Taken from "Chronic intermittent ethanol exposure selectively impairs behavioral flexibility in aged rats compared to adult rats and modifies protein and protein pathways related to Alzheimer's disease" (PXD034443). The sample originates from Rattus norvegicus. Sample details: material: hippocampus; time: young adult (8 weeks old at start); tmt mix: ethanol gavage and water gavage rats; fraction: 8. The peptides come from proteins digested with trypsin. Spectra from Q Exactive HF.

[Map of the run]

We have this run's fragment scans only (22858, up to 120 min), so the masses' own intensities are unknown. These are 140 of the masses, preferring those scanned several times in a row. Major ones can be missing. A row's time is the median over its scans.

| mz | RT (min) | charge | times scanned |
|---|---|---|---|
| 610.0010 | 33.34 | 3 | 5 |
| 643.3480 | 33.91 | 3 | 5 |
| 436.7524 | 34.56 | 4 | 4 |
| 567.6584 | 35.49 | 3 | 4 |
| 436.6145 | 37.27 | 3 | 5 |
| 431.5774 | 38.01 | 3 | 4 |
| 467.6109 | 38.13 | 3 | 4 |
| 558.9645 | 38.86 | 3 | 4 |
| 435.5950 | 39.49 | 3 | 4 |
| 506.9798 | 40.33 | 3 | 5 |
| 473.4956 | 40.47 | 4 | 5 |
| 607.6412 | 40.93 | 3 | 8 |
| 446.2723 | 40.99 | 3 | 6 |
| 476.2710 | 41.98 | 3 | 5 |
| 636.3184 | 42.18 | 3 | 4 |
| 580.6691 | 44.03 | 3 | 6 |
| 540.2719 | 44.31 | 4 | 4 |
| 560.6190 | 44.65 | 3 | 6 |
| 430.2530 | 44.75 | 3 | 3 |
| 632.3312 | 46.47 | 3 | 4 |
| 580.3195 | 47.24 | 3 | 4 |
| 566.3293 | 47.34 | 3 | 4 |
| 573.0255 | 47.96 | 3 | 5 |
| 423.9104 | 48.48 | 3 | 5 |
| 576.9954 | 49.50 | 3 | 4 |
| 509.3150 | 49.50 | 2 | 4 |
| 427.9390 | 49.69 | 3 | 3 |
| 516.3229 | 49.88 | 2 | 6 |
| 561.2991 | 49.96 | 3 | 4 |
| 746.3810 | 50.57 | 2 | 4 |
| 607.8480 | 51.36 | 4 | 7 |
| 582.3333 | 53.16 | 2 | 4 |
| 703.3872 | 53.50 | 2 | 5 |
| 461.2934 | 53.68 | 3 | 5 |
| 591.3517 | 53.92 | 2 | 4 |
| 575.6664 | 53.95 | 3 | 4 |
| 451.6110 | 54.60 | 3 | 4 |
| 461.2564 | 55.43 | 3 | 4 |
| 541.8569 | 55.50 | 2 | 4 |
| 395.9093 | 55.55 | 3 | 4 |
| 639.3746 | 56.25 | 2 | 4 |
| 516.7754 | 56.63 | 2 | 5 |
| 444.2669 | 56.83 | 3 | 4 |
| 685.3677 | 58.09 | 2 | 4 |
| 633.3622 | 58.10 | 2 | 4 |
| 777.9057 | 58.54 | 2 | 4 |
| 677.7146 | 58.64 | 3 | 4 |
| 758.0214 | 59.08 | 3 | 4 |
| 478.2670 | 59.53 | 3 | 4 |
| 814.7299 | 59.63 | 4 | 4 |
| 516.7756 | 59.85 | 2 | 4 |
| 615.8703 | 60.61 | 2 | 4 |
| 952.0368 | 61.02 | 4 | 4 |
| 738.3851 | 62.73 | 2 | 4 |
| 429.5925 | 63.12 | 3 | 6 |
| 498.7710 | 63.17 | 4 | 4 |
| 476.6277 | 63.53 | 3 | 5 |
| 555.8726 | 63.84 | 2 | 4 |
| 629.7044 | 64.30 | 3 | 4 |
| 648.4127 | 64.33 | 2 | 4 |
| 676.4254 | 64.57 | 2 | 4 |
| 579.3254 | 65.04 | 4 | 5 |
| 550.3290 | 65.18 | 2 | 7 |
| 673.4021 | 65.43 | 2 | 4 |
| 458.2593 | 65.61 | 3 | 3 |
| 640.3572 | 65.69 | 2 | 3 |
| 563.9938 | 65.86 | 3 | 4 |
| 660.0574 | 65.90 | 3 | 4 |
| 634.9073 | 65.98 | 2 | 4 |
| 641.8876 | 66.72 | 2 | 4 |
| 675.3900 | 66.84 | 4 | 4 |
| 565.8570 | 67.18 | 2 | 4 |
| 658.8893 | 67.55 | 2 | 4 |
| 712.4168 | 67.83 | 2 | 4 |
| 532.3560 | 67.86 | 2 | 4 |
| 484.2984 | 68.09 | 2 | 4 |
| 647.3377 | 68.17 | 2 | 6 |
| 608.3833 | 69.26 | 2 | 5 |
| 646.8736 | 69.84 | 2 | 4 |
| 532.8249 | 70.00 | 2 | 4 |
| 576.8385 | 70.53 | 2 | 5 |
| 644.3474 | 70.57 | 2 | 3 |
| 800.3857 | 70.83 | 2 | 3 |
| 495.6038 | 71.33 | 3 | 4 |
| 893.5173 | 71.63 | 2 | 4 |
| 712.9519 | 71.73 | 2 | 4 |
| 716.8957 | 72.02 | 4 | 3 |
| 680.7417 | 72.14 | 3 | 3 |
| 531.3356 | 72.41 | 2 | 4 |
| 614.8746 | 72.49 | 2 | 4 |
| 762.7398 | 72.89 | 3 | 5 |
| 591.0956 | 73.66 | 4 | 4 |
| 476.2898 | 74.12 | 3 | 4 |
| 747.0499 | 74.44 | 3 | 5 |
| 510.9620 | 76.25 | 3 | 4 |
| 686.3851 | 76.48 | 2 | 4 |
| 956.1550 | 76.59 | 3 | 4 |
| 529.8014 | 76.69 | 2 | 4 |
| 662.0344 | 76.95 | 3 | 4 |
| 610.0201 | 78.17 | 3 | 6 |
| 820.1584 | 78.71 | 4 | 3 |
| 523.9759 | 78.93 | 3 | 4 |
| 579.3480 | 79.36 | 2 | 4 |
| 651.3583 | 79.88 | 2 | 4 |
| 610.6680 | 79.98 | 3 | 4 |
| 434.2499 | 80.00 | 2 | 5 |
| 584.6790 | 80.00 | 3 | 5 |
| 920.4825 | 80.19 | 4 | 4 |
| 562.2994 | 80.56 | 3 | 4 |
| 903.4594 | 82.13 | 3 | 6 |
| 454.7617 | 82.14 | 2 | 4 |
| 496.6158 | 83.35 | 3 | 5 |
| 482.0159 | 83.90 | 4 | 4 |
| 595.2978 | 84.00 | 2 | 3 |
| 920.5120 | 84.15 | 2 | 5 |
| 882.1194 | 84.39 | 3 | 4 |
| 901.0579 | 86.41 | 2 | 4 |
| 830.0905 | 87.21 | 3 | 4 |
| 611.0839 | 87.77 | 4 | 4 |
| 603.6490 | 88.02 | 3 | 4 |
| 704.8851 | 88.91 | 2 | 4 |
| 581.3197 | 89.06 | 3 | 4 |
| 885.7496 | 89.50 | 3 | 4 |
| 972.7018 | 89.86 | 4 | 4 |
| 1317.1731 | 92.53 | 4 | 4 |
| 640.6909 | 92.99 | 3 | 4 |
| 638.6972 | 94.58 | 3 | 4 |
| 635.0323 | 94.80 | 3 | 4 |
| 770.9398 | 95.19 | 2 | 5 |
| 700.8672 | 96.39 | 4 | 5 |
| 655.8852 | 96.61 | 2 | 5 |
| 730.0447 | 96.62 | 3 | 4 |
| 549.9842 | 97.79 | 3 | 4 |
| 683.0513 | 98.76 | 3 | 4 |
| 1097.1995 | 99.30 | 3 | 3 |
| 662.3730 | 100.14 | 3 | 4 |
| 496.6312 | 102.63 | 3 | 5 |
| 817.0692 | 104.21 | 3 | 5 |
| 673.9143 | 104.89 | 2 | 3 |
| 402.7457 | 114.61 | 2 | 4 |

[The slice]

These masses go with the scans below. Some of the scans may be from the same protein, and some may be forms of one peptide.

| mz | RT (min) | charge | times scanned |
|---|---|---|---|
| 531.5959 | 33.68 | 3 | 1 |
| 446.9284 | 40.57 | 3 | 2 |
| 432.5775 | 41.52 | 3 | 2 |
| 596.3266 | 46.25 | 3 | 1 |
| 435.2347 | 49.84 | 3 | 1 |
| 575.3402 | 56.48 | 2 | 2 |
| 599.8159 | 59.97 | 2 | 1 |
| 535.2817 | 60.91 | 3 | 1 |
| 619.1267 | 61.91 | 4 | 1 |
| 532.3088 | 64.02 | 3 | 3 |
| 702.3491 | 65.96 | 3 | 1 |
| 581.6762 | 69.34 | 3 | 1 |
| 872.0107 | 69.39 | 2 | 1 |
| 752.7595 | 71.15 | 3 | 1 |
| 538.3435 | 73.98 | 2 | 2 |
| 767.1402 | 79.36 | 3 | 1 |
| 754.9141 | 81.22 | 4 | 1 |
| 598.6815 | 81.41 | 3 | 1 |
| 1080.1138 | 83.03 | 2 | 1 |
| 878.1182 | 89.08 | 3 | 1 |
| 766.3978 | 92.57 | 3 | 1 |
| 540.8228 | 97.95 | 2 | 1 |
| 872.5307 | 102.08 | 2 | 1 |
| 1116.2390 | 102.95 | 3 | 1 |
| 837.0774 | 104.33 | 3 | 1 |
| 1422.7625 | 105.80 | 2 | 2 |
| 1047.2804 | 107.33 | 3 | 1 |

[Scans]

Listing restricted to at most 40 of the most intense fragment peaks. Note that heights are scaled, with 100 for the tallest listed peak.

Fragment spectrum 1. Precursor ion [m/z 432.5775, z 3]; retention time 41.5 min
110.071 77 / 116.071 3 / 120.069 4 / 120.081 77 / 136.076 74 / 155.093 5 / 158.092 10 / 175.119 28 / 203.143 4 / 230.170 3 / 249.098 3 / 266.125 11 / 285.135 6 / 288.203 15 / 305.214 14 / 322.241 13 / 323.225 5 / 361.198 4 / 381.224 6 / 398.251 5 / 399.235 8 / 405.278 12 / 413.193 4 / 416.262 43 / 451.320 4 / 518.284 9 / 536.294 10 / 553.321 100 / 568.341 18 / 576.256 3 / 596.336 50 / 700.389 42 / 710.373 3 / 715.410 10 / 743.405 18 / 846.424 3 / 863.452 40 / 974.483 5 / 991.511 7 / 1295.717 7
Suggested sequence: (+304.21)-QYFHQLR
Confidence: 0.99
Matched peaks: 553.321 -> y4, 110.071 -> immonium H, 120.081 -> immonium F, 136.076 -> immonium Y, 596.336 -> b2, 416.262 -> y3, 700.389 -> y5, 863.452 -> y6, 175.119 -> y1, 743.405 -> b3, 568.341 -> a2, 288.203 -> y2, 305.214 -> cleaved tag, 405.278 -> a1, 266.125 -> internal HQ, 715.410 -> a3, 536.294 -> y4-NH3, 158.092 -> y1-NH3, 399.235 -> y3-NH3, 1295.717 -> precursor, 285.135 -> internal FH, 398.251 -> y3-H2O, 413.193 -> internal FHQ, 846.424 -> y6-NH3, 576.256 -> internal YFHQ

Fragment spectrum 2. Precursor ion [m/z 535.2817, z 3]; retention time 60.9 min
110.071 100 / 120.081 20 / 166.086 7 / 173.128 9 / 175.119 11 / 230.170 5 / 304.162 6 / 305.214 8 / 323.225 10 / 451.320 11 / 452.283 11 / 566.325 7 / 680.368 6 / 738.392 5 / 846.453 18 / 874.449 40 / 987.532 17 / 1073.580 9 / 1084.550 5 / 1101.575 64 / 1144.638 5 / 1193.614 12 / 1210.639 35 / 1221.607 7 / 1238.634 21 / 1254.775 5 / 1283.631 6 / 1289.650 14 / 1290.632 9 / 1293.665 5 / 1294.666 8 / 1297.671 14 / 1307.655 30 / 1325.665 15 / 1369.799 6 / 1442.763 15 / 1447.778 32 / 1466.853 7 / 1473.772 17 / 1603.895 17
Suggested sequence: (+304.21)-FNGGGHINHSIF
Confidence: 0.99
Matched peaks: 110.071 -> immonium H, 1101.575 -> b8, 874.449 -> b6, 1210.639 -> a9, 1307.655 -> b10-H2O, 1238.634 -> b9, 120.081 -> immonium F, 846.453 -> a6, 987.532 -> b7, 1325.665 -> b10, 1297.671 -> a10, 452.283 -> b1, 1073.580 -> a8, 305.214 -> cleaved tag, 1221.607 -> b9-NH3, 566.325 -> b2, 166.086 -> y1, 680.368 -> b4, 1084.550 -> b8-NH3

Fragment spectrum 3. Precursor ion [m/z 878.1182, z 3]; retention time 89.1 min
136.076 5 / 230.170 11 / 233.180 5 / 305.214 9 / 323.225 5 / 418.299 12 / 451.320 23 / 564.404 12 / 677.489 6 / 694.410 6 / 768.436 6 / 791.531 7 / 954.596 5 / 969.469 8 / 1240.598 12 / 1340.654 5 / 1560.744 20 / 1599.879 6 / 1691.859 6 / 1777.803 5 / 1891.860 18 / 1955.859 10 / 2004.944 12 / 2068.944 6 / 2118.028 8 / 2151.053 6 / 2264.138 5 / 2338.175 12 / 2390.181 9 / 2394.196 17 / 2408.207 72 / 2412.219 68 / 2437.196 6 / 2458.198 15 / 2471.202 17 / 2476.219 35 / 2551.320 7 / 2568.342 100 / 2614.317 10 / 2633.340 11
Suggested sequence: (+304.21)-LFEC(+57.02)DRDQM(+15.99)YYNLLK(+304.21)
Confidence: 0.99
Matched peaks: 451.320 -> y1, 1891.860 -> b12-CH4SO, 2004.944 -> b13-CH4SO, 564.404 -> y2, 1240.598 -> b7, 418.299 -> b1, 1955.859 -> b12, 305.214 -> cleaved tag, 969.469 -> b5, 2118.028 -> b14-CH4SO, 791.531 -> y4, 2151.053 -> y14-CH4SO, 1599.879 -> y10-CH4SO, 2068.944 -> b13, 694.410 -> b3, 677.489 -> y3, 136.076 -> immonium Y, 954.596 -> y5

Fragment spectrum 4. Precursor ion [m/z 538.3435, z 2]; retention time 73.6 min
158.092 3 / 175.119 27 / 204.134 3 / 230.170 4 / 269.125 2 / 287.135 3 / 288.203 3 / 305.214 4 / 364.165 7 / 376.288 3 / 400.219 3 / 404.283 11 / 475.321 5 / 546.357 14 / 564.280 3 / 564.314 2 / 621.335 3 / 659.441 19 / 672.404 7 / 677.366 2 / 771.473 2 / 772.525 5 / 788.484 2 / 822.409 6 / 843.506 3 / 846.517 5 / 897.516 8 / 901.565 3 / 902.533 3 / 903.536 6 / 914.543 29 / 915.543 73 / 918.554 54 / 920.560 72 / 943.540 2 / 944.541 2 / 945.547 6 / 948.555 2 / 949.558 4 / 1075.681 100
Suggested sequence: (+304.21)-VAALLER
Confidence: 0.99
Matched peaks: 1075.681 -> precursor, 175.119 -> y1, 659.441 -> b4, 546.357 -> b3, 404.283 -> b1, 672.404 -> y6, 772.525 -> b5, 475.321 -> b2, 305.214 -> cleaved tag, 376.288 -> a1, 158.092 -> y1-NH3, 901.565 -> b6, 287.135 -> y2-NH3, 400.219 -> y3-NH3

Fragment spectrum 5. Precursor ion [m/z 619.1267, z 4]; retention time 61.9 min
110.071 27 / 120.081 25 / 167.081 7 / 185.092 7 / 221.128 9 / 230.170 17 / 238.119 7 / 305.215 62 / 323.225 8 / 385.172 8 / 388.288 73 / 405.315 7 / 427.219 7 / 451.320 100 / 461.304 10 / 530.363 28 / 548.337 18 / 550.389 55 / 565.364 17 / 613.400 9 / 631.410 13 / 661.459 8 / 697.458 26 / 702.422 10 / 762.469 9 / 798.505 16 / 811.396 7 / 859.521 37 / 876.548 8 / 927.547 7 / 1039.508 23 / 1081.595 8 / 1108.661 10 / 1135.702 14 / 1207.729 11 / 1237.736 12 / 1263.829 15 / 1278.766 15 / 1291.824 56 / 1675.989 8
Suggested sequence: K(+304.21)PTLDK(+304.21)PSAETFVK(+304.21)
Confidence: 0.95
Matched peaks: 451.320 -> y1, 305.215 -> cleaved tag, 1291.824 -> b6, 550.389 -> y2, 859.521 -> b5, 530.363 -> b2, 697.458 -> y3, 120.081 -> immonium F, 548.337 -> internal DK(+304.21), 798.505 -> y4, 1263.829 -> a6, 631.410 -> b3, 613.400 -> b3-H2O, 762.469 -> internal TLDK(+304.21), 385.172 -> internal PSAE, 1675.989 -> b10, 405.315 -> a1, 427.219 -> internal PTLD, 185.092 -> internal PS, 167.081 -> internal PS-H2O, 927.547 -> y5

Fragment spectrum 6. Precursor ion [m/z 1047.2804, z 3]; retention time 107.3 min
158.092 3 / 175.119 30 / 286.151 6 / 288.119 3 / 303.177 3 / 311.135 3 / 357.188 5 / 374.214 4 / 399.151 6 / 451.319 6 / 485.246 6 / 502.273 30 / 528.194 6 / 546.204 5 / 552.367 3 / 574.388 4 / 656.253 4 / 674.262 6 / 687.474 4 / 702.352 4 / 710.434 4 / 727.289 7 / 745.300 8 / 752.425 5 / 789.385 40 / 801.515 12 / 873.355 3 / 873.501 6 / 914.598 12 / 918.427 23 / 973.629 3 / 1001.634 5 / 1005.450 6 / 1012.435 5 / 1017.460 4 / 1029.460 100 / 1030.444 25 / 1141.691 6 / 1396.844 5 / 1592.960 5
Suggested sequence: (+304.21)-GVILNISSASGMLPVPLLTVYSATK(+304.21)
Confidence: 0.90
Matched peaks: 914.598 -> b6, 801.515 -> b5, 873.501 -> y5, 451.319 -> y1, 1141.691 -> b9-H2O, 1396.844 -> y10, 1001.634 -> b7, 1592.960 -> y12, 687.474 -> b4, 710.434 -> y4, 574.388 -> b3, 552.367 -> y2

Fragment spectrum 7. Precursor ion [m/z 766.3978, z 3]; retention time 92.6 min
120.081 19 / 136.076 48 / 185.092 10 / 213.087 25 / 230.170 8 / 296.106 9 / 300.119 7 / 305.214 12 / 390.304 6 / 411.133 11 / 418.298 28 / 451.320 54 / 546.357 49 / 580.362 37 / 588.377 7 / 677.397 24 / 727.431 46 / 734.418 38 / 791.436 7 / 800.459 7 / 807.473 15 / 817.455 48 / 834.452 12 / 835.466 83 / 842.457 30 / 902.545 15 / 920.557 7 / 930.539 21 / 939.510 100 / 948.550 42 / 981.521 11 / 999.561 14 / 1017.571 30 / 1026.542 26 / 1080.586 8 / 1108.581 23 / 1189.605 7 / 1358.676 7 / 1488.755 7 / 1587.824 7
Suggested sequence: (+304.21)-IQMGTLC(+57.02)YSPDFEK(+304.21)
Confidence: 0.99
Matched peaks: 939.510 -> y5, 835.466 -> b5, 451.320 -> y1, 546.357 -> b2, 817.455 -> b5-H2O, 136.076 -> immonium Y, 727.431 -> y3, 948.550 -> b6, 734.418 -> b4, 580.362 -> y2, 842.457 -> y4, 418.298 -> b1, 1026.542 -> y6, 213.087 -> internal PD, 677.397 -> b3, 1108.581 -> b7, 930.539 -> b6-H2O, 120.081 -> immonium F, 807.473 -> a5, 305.214 -> cleaved tag, 411.133 -> internal C(+57.02)YS, 185.092 -> internal SP, 1080.586 -> a7, 1358.676 -> b9, 300.119 -> internal SPD, 920.557 -> a6, 1189.605 -> y7, 390.304 -> a1

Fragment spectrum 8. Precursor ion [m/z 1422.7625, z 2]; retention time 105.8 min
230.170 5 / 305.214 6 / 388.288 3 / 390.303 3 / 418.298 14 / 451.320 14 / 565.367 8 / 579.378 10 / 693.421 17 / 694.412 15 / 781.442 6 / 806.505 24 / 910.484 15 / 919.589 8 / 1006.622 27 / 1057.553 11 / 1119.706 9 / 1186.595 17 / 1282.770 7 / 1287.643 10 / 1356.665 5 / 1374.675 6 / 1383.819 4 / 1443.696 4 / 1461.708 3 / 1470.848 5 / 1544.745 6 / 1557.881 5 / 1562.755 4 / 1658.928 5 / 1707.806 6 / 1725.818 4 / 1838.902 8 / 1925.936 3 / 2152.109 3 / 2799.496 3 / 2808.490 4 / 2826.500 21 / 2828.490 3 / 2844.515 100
Suggested sequence: (+304.21)-LFESEFETSSTYISILNQK(+304.21)
Confidence: 0.99
Matched peaks: 2844.515 -> precursor, 1006.622 -> y6, 806.505 -> y4, 1186.595 -> b7, 693.421 -> y3, 694.412 -> b3, 910.484 -> b5, 418.298 -> b1, 451.320 -> y1, 1057.553 -> b6, 1287.643 -> b8, 579.378 -> y2, 1119.706 -> y7, 1838.902 -> b13, 565.367 -> b2, 919.589 -> y5, 1282.770 -> y8, 1544.745 -> b11-H2O, 1707.806 -> b12-H2O, 781.442 -> b4, 1374.675 -> b9, 305.214 -> cleaved tag, 1557.881 -> y11, 1356.665 -> b9-H2O, 1658.928 -> y12, 1470.848 -> y10, 1383.819 -> y9, 1725.818 -> b12, 1562.755 -> b11, 1443.696 -> b10-H2O, 390.303 -> a1, 1461.708 -> b10, 2152.109 -> b16, 1925.936 -> b14

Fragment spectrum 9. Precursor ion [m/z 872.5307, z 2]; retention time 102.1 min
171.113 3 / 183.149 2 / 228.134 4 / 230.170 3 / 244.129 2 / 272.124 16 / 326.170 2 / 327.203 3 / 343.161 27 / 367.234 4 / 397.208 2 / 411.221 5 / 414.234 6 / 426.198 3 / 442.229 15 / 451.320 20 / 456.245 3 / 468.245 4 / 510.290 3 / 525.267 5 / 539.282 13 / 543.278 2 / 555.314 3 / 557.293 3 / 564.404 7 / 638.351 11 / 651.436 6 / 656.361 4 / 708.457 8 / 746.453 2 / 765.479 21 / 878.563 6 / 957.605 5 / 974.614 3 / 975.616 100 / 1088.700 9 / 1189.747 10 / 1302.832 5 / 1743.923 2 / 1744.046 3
Suggested sequence: DGVAVITLPLGGSIK(+304.21)
Confidence: 0.99
Matched peaks: 975.616 -> y7, 343.161 -> b4, 765.479 -> y5, 451.320 -> y1, 272.124 -> b3, 442.229 -> b5, 638.351 -> b7-H2O, 1189.747 -> y9, 1088.700 -> y8, 708.457 -> y4, 564.404 -> y2, 878.563 -> y6, 651.436 -> y3, 414.234 -> a5, 957.605 -> y7-H2O, 1302.832 -> y10, 656.361 -> b7, 228.134 -> internal GVA, 327.203 -> internal GVAV, 1744.046 -> precursor, 555.314 -> b6, 171.113 -> internal VA, 244.129 -> a3

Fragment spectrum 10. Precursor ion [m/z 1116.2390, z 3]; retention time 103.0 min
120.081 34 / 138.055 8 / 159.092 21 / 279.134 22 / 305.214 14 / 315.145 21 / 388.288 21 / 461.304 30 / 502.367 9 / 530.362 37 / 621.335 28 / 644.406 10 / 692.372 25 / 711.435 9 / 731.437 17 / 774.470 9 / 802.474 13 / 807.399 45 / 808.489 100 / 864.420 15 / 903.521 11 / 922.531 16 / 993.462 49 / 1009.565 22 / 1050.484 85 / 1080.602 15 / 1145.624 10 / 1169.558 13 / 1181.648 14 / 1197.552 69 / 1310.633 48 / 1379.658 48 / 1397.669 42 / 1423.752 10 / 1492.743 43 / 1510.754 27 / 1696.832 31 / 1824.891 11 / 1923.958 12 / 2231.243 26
Suggested sequence: (+304.21)-C(+57.02)GVADGEGFLSIWQVNQTASNPK(+304.21)PY
Confidence: 0.99
Matched peaks: 808.489 -> y4, 1050.484 -> b8, 1197.552 -> b9, 993.462 -> b7, 1379.658 -> b11-H2O, 1310.633 -> b10, 807.399 -> b5, 1492.743 -> b12-H2O, 1397.669 -> b11, 530.362 -> internal PK(+304.21), 120.081 -> immonium F, 1696.832 -> b13, 621.335 -> b3, 1510.754 -> b12, 692.372 -> b4, 279.134 -> y2, 1009.565 -> y6, 159.092 -> immonium W, 315.145 -> internal WQ, 731.437 -> internal SNPK(+304.21), 922.531 -> y5, 1080.602 -> y7, 864.420 -> b6, 305.214 -> cleaved tag, 1181.648 -> y8, 1169.558 -> a9, 1923.958 -> b15, 1824.891 -> b14, 1423.752 -> y10, 644.406 -> internal NPK(+304.21), 711.435 -> y3, 502.367 -> internal PK(+304.21)-CO

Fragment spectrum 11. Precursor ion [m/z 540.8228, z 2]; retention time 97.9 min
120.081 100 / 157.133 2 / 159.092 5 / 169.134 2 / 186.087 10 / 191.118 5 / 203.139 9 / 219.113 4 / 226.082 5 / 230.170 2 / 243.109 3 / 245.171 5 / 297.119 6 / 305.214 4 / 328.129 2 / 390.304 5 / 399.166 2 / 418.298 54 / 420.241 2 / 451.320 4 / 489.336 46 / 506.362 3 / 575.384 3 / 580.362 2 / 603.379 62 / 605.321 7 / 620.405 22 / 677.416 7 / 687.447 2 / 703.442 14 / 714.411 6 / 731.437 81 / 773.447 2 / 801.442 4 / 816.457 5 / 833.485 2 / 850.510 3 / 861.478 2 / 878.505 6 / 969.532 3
Suggested sequence: (+304.21)-LANQFAL
Confidence: 0.95
Matched peaks: 120.081 -> immonium F, 731.437 -> b4, 603.379 -> b3, 418.298 -> b1, 489.336 -> b2, 703.442 -> a4, 186.087 -> internal AN, 203.139 -> y2, 878.505 -> b5, 714.411 -> b4-NH3, 191.118 -> internal FA-CO, 390.304 -> a1, 219.113 -> internal FA, 305.214 -> cleaved tag, 850.510 -> a5, 243.109 -> internal NQ, 575.384 -> a3, 861.478 -> b5-NH3

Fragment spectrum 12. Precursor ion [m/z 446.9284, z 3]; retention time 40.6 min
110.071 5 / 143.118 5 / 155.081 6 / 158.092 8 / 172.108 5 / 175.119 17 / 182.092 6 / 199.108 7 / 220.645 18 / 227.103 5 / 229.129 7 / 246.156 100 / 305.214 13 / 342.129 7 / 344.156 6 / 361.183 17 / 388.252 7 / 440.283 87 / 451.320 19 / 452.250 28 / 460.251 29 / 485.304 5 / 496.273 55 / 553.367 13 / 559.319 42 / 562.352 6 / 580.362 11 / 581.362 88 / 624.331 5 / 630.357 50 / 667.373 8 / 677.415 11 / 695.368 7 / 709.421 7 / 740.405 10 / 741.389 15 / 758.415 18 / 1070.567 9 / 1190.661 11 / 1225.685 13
Suggested sequence: (+304.21)-LYQAVVDAR
Confidence: 0.99
Matched peaks: 246.156 -> y2, 581.362 -> b2, 630.357 -> y6, 559.319 -> y5, 460.251 -> y4, 758.415 -> y7, 175.119 -> y1, 361.183 -> y3, 741.389 -> y7-NH3, 305.214 -> cleaved tag, 553.367 -> a2, 740.405 -> y7-H2O, 158.092 -> y1-NH3, 229.129 -> y2-NH3, 709.421 -> b3, 344.156 -> y3-NH3

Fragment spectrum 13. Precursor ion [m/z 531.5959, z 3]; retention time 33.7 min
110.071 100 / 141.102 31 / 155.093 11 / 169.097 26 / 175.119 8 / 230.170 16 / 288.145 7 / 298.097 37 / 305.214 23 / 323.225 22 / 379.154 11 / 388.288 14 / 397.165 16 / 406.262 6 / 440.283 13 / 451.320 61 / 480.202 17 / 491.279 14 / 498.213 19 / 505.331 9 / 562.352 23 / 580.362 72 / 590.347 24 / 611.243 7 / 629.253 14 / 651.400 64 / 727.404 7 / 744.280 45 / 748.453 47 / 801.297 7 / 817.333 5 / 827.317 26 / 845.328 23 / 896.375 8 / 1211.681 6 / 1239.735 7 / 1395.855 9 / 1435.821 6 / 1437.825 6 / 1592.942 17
Suggested sequence: HC(+57.02)VTMDTPAEK(+304.21)
Confidence: 0.99
Matched peaks: 110.071 -> immonium H, 580.362 -> y2, 651.400 -> y3, 451.320 -> y1, 748.453 -> y4, 744.280 -> b6, 298.097 -> b2, 141.102 -> internal PA-CO, 827.317 -> b7-H2O, 169.097 -> internal PA, 845.328 -> b7, 562.352 -> y2-H2O, 305.214 -> cleaved tag, 498.213 -> b4, 480.202 -> b4-H2O, 397.165 -> b3, 629.253 -> b5, 379.154 -> b3-H2O, 611.243 -> b5-H2O, 817.333 -> a7

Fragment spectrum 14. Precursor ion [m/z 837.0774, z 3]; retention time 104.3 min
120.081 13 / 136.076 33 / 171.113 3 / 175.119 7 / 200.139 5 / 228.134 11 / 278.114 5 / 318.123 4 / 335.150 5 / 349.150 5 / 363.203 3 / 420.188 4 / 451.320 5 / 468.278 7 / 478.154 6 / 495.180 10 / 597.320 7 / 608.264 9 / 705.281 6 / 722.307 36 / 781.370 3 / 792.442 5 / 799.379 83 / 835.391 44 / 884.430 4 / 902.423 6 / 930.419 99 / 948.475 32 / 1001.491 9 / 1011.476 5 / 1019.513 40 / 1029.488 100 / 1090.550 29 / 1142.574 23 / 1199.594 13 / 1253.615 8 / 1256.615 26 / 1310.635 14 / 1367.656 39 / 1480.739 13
Suggested sequence: (+304.21)-YESDMVIGGYAALINLC(+57.02)C(+57.02)R
Confidence: 0.99
Matched peaks: 1029.488 -> b6, 930.419 -> b5, 799.379 -> b4, 835.391 -> y6, 1019.513 -> y8, 1367.656 -> y12, 722.307 -> y5, 136.076 -> immonium Y, 948.475 -> y7, 1090.550 -> y9, 1256.615 -> b9, 1142.574 -> b7, 1310.635 -> y11, 1199.594 -> b8, 1480.739 -> y13, 228.134 -> internal IN, 495.180 -> y3, 1001.491 -> a6, 608.264 -> y4, 1253.615 -> y10, 597.320 -> b2, 175.119 -> y1, 468.278 -> b1, 902.423 -> a5, 478.154 -> y3-NH3, 705.281 -> y5-NH3, 278.114 -> internal GGY, 200.139 -> internal IN-CO, 335.150 -> y2, 1011.476 -> b6-H2O, 349.150 -> internal GGYA, 318.123 -> y2-NH3, 171.113 -> internal IG, 781.370 -> b4-H2O

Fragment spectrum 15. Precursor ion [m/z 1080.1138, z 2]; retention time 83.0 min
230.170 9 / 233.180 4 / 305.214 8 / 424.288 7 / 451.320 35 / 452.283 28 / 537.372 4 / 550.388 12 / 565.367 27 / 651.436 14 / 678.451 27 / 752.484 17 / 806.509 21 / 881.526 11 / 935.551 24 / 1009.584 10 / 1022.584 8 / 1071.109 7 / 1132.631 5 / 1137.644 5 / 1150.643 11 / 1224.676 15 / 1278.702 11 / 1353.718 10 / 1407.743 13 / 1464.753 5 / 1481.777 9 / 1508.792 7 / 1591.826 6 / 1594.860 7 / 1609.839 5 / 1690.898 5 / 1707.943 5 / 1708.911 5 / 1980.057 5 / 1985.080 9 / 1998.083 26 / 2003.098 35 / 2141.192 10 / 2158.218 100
Suggested sequence: (+304.21)-FLLQESQQETTVK(+304.21)
Confidence: 0.99
Matched peaks: 451.320 -> y1, 452.283 -> b1, 565.367 -> b2, 678.451 -> b3, 935.551 -> b5, 806.509 -> b4, 752.484 -> y4, 1224.676 -> y8, 651.436 -> y3, 1407.743 -> b9, 550.388 -> y2, 1278.702 -> b8, 881.526 -> y5, 1150.643 -> b7, 1353.718 -> y9, 1009.584 -> y6, 1481.777 -> y10, 1022.584 -> b6, 305.214 -> cleaved tag, 1508.792 -> b10, 1594.860 -> y11, 424.288 -> a1, 1071.109 -> precursor-H2O^2, 1591.826 -> b11-H2O, 1690.898 -> b12-H2O, 1137.644 -> y7, 1609.839 -> b11, 1464.753 -> y10-NH3, 1707.943 -> y12, 1132.631 -> b7-H2O, 1708.911 -> b12, 537.372 -> a2

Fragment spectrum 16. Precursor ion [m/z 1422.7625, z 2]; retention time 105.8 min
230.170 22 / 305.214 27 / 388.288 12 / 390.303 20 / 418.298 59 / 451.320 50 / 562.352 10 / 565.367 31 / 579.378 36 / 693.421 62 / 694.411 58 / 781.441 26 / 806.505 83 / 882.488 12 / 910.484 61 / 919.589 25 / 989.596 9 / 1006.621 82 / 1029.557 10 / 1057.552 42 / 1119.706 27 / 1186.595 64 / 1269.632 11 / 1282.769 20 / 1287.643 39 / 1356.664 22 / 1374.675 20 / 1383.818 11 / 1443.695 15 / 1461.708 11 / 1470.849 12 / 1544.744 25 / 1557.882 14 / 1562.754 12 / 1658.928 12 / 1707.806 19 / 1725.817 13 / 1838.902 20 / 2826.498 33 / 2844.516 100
The same precursor as scan 8 and at about the same time. Shared peaks include scan 8's y5, y6, y7, y8, y9, y10, y11 and y12.
Suggested sequence: (+304.21)-LFESEFETSSTYISILNQK(+304.21)
Confidence: 0.99
Matched peaks: 2844.516 -> precursor, 806.505 -> y4, 1006.621 -> y6, 1186.595 -> b7, 693.421 -> y3, 910.484 -> b5, 418.298 -> b1, 694.411 -> b3, 451.320 -> y1, 1057.552 -> b6, 1287.643 -> b8, 579.378 -> y2, 565.367 -> b2, 1119.706 -> y7, 305.214 -> cleaved tag, 781.441 -> b4, 1544.744 -> b11-H2O, 919.589 -> y5, 1356.664 -> b9-H2O, 1374.675 -> b9, 1282.769 -> y8, 390.303 -> a1, 1838.902 -> b13, 1707.806 -> b12-H2O, 1443.695 -> b10-H2O, 1557.882 -> y11, 1725.817 -> b12, 1470.849 -> y10, 1658.928 -> y12, 882.488 -> a5, 1562.754 -> b11, 1461.708 -> b10, 1383.818 -> y9, 1269.632 -> b8-H2O, 562.352 -> y2-NH3, 1029.557 -> a6, 989.596 -> y6-NH3

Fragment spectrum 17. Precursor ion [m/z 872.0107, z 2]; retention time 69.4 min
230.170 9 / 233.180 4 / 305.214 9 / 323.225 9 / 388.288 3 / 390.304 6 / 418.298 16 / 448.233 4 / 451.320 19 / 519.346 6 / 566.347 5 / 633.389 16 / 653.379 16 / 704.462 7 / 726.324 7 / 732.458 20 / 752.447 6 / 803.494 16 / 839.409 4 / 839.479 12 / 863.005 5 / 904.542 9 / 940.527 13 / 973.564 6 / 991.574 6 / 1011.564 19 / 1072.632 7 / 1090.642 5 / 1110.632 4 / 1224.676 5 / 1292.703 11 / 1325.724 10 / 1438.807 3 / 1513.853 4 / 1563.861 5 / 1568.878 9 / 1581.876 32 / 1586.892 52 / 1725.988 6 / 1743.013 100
Suggested sequence: (+304.21)-LTNVATSVSN(+0.98)K(+304.21)
Confidence: 0.99
Matched peaks: 1743.013 -> precursor, 732.458 -> b4, 451.320 -> y1, 1011.564 -> y7, 653.379 -> y3, 418.298 -> b1, 803.494 -> b5, 633.389 -> b3, 940.527 -> y6, 839.479 -> y5, 1292.703 -> b10, 1325.724 -> y10, 904.542 -> b6, 305.214 -> cleaved tag, 1072.632 -> b8-H2O, 704.462 -> a4, 390.304 -> a1, 519.346 -> b2, 991.574 -> b7, 752.447 -> y4, 973.564 -> b7-H2O, 863.005 -> precursor-H2O^2, 1224.676 -> y9, 566.347 -> y2, 1090.642 -> b8, 1110.632 -> y8

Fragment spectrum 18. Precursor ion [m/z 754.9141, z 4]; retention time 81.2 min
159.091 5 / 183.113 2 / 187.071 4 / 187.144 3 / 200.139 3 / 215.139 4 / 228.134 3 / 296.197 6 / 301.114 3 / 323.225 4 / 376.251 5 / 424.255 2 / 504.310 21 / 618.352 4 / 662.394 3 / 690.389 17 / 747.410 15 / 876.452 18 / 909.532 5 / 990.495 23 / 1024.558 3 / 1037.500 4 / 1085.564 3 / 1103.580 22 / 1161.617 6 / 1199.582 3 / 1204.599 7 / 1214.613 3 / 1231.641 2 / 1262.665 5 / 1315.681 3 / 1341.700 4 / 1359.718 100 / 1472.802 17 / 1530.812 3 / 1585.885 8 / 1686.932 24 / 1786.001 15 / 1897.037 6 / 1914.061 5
Suggested sequence: unknown

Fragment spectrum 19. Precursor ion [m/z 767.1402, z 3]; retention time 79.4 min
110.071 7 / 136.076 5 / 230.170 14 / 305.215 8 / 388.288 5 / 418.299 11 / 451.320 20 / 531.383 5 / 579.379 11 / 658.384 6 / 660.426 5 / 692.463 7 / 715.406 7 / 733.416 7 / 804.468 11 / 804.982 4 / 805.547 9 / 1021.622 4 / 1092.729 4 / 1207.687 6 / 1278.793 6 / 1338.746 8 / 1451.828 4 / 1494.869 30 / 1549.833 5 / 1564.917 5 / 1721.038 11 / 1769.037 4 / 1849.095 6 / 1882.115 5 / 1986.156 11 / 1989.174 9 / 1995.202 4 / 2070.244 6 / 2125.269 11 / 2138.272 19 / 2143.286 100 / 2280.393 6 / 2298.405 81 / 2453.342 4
Suggested sequence: (+304.21)-LIEK(+304.21)GETDLIQK(+304.21)
Confidence: 0.99
Matched peaks: 1494.869 -> b8, 451.320 -> y1, 579.379 -> y2, 418.299 -> b1, 1721.038 -> b10, 805.547 -> y4, 305.215 -> cleaved tag, 692.463 -> y3, 1849.095 -> b11, 1207.687 -> y8, 1278.793 -> b6, 1882.115 -> y11, 660.426 -> b3, 531.383 -> b2, 1021.622 -> y6, 1769.037 -> y10, 1092.729 -> b4

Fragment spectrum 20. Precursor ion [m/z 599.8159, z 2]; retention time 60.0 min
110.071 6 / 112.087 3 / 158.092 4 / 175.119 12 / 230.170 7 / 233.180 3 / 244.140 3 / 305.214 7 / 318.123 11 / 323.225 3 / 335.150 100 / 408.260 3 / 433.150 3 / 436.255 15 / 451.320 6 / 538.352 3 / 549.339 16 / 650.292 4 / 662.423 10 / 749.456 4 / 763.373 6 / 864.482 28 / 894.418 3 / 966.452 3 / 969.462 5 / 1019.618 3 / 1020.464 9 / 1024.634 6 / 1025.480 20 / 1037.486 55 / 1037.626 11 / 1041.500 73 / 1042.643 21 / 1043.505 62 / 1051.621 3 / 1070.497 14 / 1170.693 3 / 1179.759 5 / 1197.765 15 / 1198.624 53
Suggested sequence: (+304.21)-MLLSDC(+57.02)R
Confidence: 0.99
Matched peaks: 335.150 -> y2, 1198.624 -> precursor, 864.482 -> b5, 549.339 -> b2, 436.255 -> b1, 175.119 -> y1, 318.123 -> y2-NH3, 662.423 -> b3, 305.214 -> cleaved tag, 763.373 -> y6, 749.456 -> b4, 158.092 -> y1-NH3, 650.292 -> y5, 408.260 -> a1, 112.087 -> immonium R-NH3, 433.150 -> y3-NH3

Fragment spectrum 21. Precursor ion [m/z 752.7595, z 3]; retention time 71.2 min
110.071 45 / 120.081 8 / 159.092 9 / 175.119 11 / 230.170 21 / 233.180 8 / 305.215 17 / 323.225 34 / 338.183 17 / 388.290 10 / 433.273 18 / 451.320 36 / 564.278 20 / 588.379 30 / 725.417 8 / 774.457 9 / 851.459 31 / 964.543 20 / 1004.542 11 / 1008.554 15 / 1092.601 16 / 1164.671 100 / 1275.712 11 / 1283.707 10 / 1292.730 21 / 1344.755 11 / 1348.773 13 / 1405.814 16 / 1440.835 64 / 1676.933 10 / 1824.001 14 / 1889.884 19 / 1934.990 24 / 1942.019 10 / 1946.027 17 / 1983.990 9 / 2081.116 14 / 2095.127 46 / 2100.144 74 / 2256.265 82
Suggested sequence: (+304.21)-QFGDVLQPAK(+304.21)PEYR
Confidence: 0.99
Matched peaks: 1164.671 -> y7, 2256.265 -> precursor, 851.459 -> b5, 1292.730 -> y8, 964.543 -> b6, 564.278 -> y4, 433.273 -> b1, 305.215 -> cleaved tag, 338.183 -> y2, 1405.814 -> y9, 1092.601 -> b7, 1824.001 -> y13, 1275.712 -> y8-NH3, 175.119 -> y1, 1676.933 -> y12, 120.081 -> immonium F

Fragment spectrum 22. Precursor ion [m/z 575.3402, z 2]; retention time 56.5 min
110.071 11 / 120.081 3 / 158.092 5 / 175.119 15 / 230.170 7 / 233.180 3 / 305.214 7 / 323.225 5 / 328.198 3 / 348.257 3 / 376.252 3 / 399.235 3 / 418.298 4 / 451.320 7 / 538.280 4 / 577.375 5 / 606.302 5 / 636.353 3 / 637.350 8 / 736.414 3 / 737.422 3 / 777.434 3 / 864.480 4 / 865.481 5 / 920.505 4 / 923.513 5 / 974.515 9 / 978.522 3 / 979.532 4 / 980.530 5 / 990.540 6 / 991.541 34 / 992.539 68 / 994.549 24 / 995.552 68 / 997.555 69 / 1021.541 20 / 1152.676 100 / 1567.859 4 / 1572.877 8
Suggested sequence: (+304.21)-AC(+57.02)VVAGLR
Confidence: 0.90
Matched peaks: 175.119 -> y1, 305.214 -> cleaved tag, 158.092 -> y1-NH3, 348.257 -> a1, 376.252 -> b1, 328.198 -> y3-NH3, 399.235 -> y4-NH3

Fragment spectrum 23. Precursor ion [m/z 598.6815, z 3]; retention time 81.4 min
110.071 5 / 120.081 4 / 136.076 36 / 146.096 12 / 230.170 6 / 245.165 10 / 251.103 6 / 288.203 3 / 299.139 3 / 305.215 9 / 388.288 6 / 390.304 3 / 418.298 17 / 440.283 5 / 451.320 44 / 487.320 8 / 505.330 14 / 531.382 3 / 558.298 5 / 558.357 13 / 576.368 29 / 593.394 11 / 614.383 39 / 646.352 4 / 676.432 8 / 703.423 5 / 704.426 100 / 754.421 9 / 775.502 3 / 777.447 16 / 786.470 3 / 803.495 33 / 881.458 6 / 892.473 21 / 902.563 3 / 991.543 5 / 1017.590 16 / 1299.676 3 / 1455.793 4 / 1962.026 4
Suggested sequence: (+304.21)-ISAQVVDYYK(+304.21)
Confidence: 0.99
Matched peaks: 704.426 -> b4, 451.320 -> y1, 614.383 -> y2, 136.076 -> immonium Y, 803.495 -> b5, 576.368 -> b3, 892.473 -> y4, 418.298 -> b1, 1017.590 -> b7, 777.447 -> y3, 505.330 -> b2, 558.357 -> b3-H2O, 305.215 -> cleaved tag, 487.320 -> b2-H2O, 676.432 -> a4, 991.543 -> y5, 775.502 -> a5, 902.563 -> b6, 786.470 -> b5-NH3, 390.304 -> a1

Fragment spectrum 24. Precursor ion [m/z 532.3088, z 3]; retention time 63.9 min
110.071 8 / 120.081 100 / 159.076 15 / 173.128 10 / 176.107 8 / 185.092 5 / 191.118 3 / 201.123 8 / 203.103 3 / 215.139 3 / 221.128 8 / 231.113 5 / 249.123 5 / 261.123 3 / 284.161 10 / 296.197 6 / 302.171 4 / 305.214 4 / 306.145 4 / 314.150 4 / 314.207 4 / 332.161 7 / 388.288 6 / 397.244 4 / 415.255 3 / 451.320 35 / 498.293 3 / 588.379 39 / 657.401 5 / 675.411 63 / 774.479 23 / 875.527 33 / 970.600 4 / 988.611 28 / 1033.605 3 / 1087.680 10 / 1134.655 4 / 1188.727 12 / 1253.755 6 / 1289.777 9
Suggested sequence: SAFTTVLTVSHK(+304.21)
Confidence: 0.99
Matched peaks: 120.081 -> immonium F, 675.411 -> y3, 588.379 -> y2, 451.320 -> y1, 875.527 -> y5, 988.611 -> y6, 774.479 -> y4, 159.076 -> b2, 1188.727 -> y8, 284.161 -> internal TTV-H2O, 173.128 -> internal TV-CO, 1087.680 -> y7, 1289.777 -> y9, 201.123 -> internal TV, 221.128 -> internal FT-CO, 110.071 -> immonium H, 296.197 -> internal TVL-H2O, 657.401 -> y3-H2O, 185.092 -> internal TT-H2O, 249.123 -> internal FT, 231.113 -> internal FT-H2O, 314.207 -> internal TVL, 305.214 -> cleaved tag, 970.600 -> y6-H2O, 302.171 -> internal TTV, 306.145 -> b3, 203.103 -> internal TT, 215.139 -> internal LT, 415.255 -> internal TTVL

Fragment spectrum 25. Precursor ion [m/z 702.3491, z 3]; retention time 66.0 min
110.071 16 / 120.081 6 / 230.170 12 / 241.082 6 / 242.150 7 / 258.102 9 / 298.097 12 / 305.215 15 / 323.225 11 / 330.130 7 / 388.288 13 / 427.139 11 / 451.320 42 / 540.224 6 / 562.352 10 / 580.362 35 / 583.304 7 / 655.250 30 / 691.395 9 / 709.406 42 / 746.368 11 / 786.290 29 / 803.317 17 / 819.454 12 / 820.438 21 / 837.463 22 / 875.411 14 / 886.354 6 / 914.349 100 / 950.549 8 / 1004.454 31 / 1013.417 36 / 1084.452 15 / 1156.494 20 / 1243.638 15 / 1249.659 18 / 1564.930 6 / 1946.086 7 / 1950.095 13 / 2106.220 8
Suggested sequence: C(+57.02)HELDMQVAALQEEK(+304.21)
Confidence: 0.99
Matched peaks: 914.349 -> b7, 451.320 -> y1, 709.406 -> y3, 1013.417 -> b8, 580.362 -> y2, 655.250 -> b5, 786.290 -> b6, 837.463 -> y4, 820.438 -> y4-NH3, 110.071 -> immonium H, 1084.452 -> b9, 305.215 -> cleaved tag, 819.454 -> y4-H2O, 298.097 -> b2, 427.139 -> b3, 562.352 -> y2-H2O, 691.395 -> y3-H2O, 950.549 -> y5, 242.150 -> internal LQ, 886.354 -> a7, 540.224 -> b4

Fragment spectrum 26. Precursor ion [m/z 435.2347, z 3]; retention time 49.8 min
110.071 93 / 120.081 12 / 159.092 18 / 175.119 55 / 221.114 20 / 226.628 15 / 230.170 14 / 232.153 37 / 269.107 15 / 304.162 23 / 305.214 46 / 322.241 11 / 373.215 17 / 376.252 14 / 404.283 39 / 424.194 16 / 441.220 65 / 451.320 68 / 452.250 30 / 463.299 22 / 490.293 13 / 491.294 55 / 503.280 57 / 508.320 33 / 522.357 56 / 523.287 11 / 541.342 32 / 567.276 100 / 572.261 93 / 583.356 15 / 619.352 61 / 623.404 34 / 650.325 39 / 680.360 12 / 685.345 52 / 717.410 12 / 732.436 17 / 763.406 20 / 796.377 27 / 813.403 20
Suggested sequence: (+304.21)-WQLMHER
Confidence: 0.99
Matched peaks: 572.261 -> y4, 110.071 -> immonium H, 441.220 -> y3, 619.352 -> b2, 491.294 -> b1, 175.119 -> y1, 685.345 -> y5, 305.214 -> cleaved tag, 796.377 -> y6-NH3, 304.162 -> y2, 463.299 -> a1, 813.403 -> y6, 221.114 -> y3^2, 159.092 -> immonium W, 732.436 -> b3, 424.194 -> y3-NH3, 269.107 -> internal MH

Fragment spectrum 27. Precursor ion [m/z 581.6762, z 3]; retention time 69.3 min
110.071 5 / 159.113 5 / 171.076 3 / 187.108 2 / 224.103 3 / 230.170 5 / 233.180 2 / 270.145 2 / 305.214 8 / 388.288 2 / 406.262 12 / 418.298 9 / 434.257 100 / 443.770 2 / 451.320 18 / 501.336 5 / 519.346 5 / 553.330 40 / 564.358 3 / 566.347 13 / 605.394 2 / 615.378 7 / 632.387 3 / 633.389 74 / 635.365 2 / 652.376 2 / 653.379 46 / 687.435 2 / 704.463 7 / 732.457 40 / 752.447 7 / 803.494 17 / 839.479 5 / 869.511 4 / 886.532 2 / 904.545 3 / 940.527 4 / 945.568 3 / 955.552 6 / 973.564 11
The same neutral mass as scan 17, at another charge and at about the same time. The peaks in common include that scan's b5, b6, y1, y2, y3, y4, y5 and y6.
Suggested sequence: (+304.21)-LTNVATSVSN(+0.98)K(+304.21)
Confidence: 0.99
Matched peaks: 633.389 -> b3, 653.379 -> y3, 732.457 -> b4, 451.320 -> y1, 803.494 -> b5, 566.347 -> y2, 973.564 -> b7-H2O, 418.298 -> b1, 305.214 -> cleaved tag, 704.463 -> a4, 615.378 -> b3-H2O, 752.447 -> y4, 839.479 -> y5, 519.346 -> b2, 159.113 -> internal SV-CO, 501.336 -> b2-H2O, 940.527 -> y6, 904.545 -> b6, 886.532 -> b6-H2O, 187.108 -> internal SV, 605.394 -> a3, 635.365 -> y3-H2O

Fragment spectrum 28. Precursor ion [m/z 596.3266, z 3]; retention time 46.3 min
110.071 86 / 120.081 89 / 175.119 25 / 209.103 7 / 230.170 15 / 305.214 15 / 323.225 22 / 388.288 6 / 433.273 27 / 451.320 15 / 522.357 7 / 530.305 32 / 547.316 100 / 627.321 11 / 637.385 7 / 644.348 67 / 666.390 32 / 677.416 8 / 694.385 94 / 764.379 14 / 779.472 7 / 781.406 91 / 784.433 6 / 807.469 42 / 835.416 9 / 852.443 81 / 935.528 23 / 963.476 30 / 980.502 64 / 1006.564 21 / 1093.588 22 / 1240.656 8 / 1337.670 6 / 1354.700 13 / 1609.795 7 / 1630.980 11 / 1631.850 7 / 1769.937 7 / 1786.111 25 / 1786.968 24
Suggested sequence: (+304.21)-QNFLQAHNGQGLR
Confidence: 0.99
Matched peaks: 547.316 -> b2, 694.385 -> b3, 781.406 -> y7, 120.081 -> immonium F, 110.071 -> immonium H, 852.443 -> y8, 644.348 -> y6, 980.502 -> y9, 807.469 -> b4, 666.390 -> a3, 530.305 -> y5, 963.476 -> y9-NH3, 433.273 -> b1, 175.119 -> y1, 1786.968 -> precursor, 935.528 -> b5, 1093.588 -> y10, 1006.564 -> b6, 305.214 -> cleaved tag, 764.379 -> y7-NH3, 1354.700 -> y12, 627.321 -> y6-NH3, 835.416 -> y8-NH3, 1240.656 -> y11, 779.472 -> a4, 209.103 -> internal AH, 1337.670 -> y12-NH3

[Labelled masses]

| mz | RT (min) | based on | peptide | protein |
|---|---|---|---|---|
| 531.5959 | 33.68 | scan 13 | HC(+57.02)VTMDTPAEK(+304.21) | Lrpprc |
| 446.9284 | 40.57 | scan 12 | (+304.21)-LYQAVVDAR | Dmxl2 |
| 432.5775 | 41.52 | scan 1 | (+304.21)-QYFHQLR | Lrpprc |
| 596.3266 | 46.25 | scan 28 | (+304.21)-QNFLQAHNGQGLR | Ptpn23 |
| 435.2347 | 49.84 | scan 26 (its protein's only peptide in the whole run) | (+304.21)-WQLMHER | Sorcs3 (rests on one peptide) |
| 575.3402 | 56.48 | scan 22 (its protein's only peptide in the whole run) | (+304.21)-AC(+57.02)VVAGLR | Prxl2b (rests on one peptide) |
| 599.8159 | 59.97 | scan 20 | (+304.21)-MLLSDC(+57.02)R | Lrpprc |
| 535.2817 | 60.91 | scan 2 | (+304.21)-FNGGGHINHSIF | Sod2 |
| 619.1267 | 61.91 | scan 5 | K(+304.21)PTLDK(+304.21)PSAETFVK(+304.21) | Hsd17b12 |
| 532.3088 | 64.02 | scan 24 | SAFTTVLTVSHK(+304.21) | Dmxl2 |
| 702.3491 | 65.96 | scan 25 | C(+57.02)HELDMQVAALQEEK(+304.21) | Hook3 |
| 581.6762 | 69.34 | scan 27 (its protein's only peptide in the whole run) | (+304.21)-LTNVATSVSN(+0.98)K(+304.21) | Slc32a1 (rests on one peptide) |
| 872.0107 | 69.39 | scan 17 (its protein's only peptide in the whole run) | (+304.21)-LTNVATSVSN(+0.98)K(+304.21) | Slc32a1 (rests on one peptide) |
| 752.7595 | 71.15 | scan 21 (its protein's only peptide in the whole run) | (+304.21)-QFGDVLQPAK(+304.21)PEYR | Asah2 (rests on one peptide) |
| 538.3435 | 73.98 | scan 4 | (+304.21)-VAALLER | Ptpn23 |
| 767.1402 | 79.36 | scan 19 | (+304.21)-LIEK(+304.21)GETDLIQK(+304.21) | Lrpprc |
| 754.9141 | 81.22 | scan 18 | not assigned | - |
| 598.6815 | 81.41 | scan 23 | (+304.21)-ISAQVVDYYK(+304.21) | Ptpn23 |
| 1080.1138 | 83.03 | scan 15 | (+304.21)-FLLQESQQETTVK(+304.21) | Dmxl2 |
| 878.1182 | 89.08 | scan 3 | (+304.21)-LFEC(+57.02)DRDQM(+15.99)YYNLLK(+304.21) | Lrpprc |
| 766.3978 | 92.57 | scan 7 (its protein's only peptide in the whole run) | (+304.21)-IQMGTLC(+57.02)YSPDFEK(+304.21) | Gstm6 (rests on one peptide) |
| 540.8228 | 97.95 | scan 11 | (+304.21)-LANQFAL | Lrpprc |
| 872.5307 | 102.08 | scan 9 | DGVAVITLPLGGSIK(+304.21) | Dmxl2 |
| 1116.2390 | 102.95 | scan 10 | (+304.21)-C(+57.02)GVADGEGFLSIWQVNQTASNPK(+304.21)PY | Dmxl2 |
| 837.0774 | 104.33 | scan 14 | (+304.21)-YESDMVIGGYAALINLC(+57.02)C(+57.02)R | Lrpprc |
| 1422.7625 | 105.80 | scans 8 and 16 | (+304.21)-LFESEFETSSTYISILNQK(+304.21) | Dmxl2 |
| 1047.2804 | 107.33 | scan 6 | (+304.21)-GVILNISSASGMLPVPLLTVYSATK(+304.21) | Hsd17b12 |

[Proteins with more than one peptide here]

- Scans 1, 3, 11, 13, 14, 19 and 20: 7 peptides of Leucine-rich PPR motif-containing protein, mitochondrial (Lrpprc, Q5SGE0). These scans cover residues 378-388, 605-611, 704-722, 864-875, 948-962, 1037-1043 and 1242-1248 of its 1392 residues.
- Scans 4, 23 and 28: 3 peptides of Tyrosine-protein phosphatase non-receptor type 23 (Ptpn23, O88902). These scans cover residues 31-40, 513-519 and 1466-1478 of its 1499 residues.
- Scans 5 and 6: 2 peptides of Very-long-chain 3-oxoacyl-CoA reductase (Hsd17b12, Q6P7R8). These scans cover residues 182-206 and 244-257 of its 312 residues.
- Scans 8, 9, 10, 12, 15, 16 and 24: 6 peptides of Dmx-like 2 (Dmxl2, F1M3W5). These scans cover residues 632-643, 792-800, 1211-1225, 1758-1776, 2178-2190 and 2841-2865 of its 3056 residues.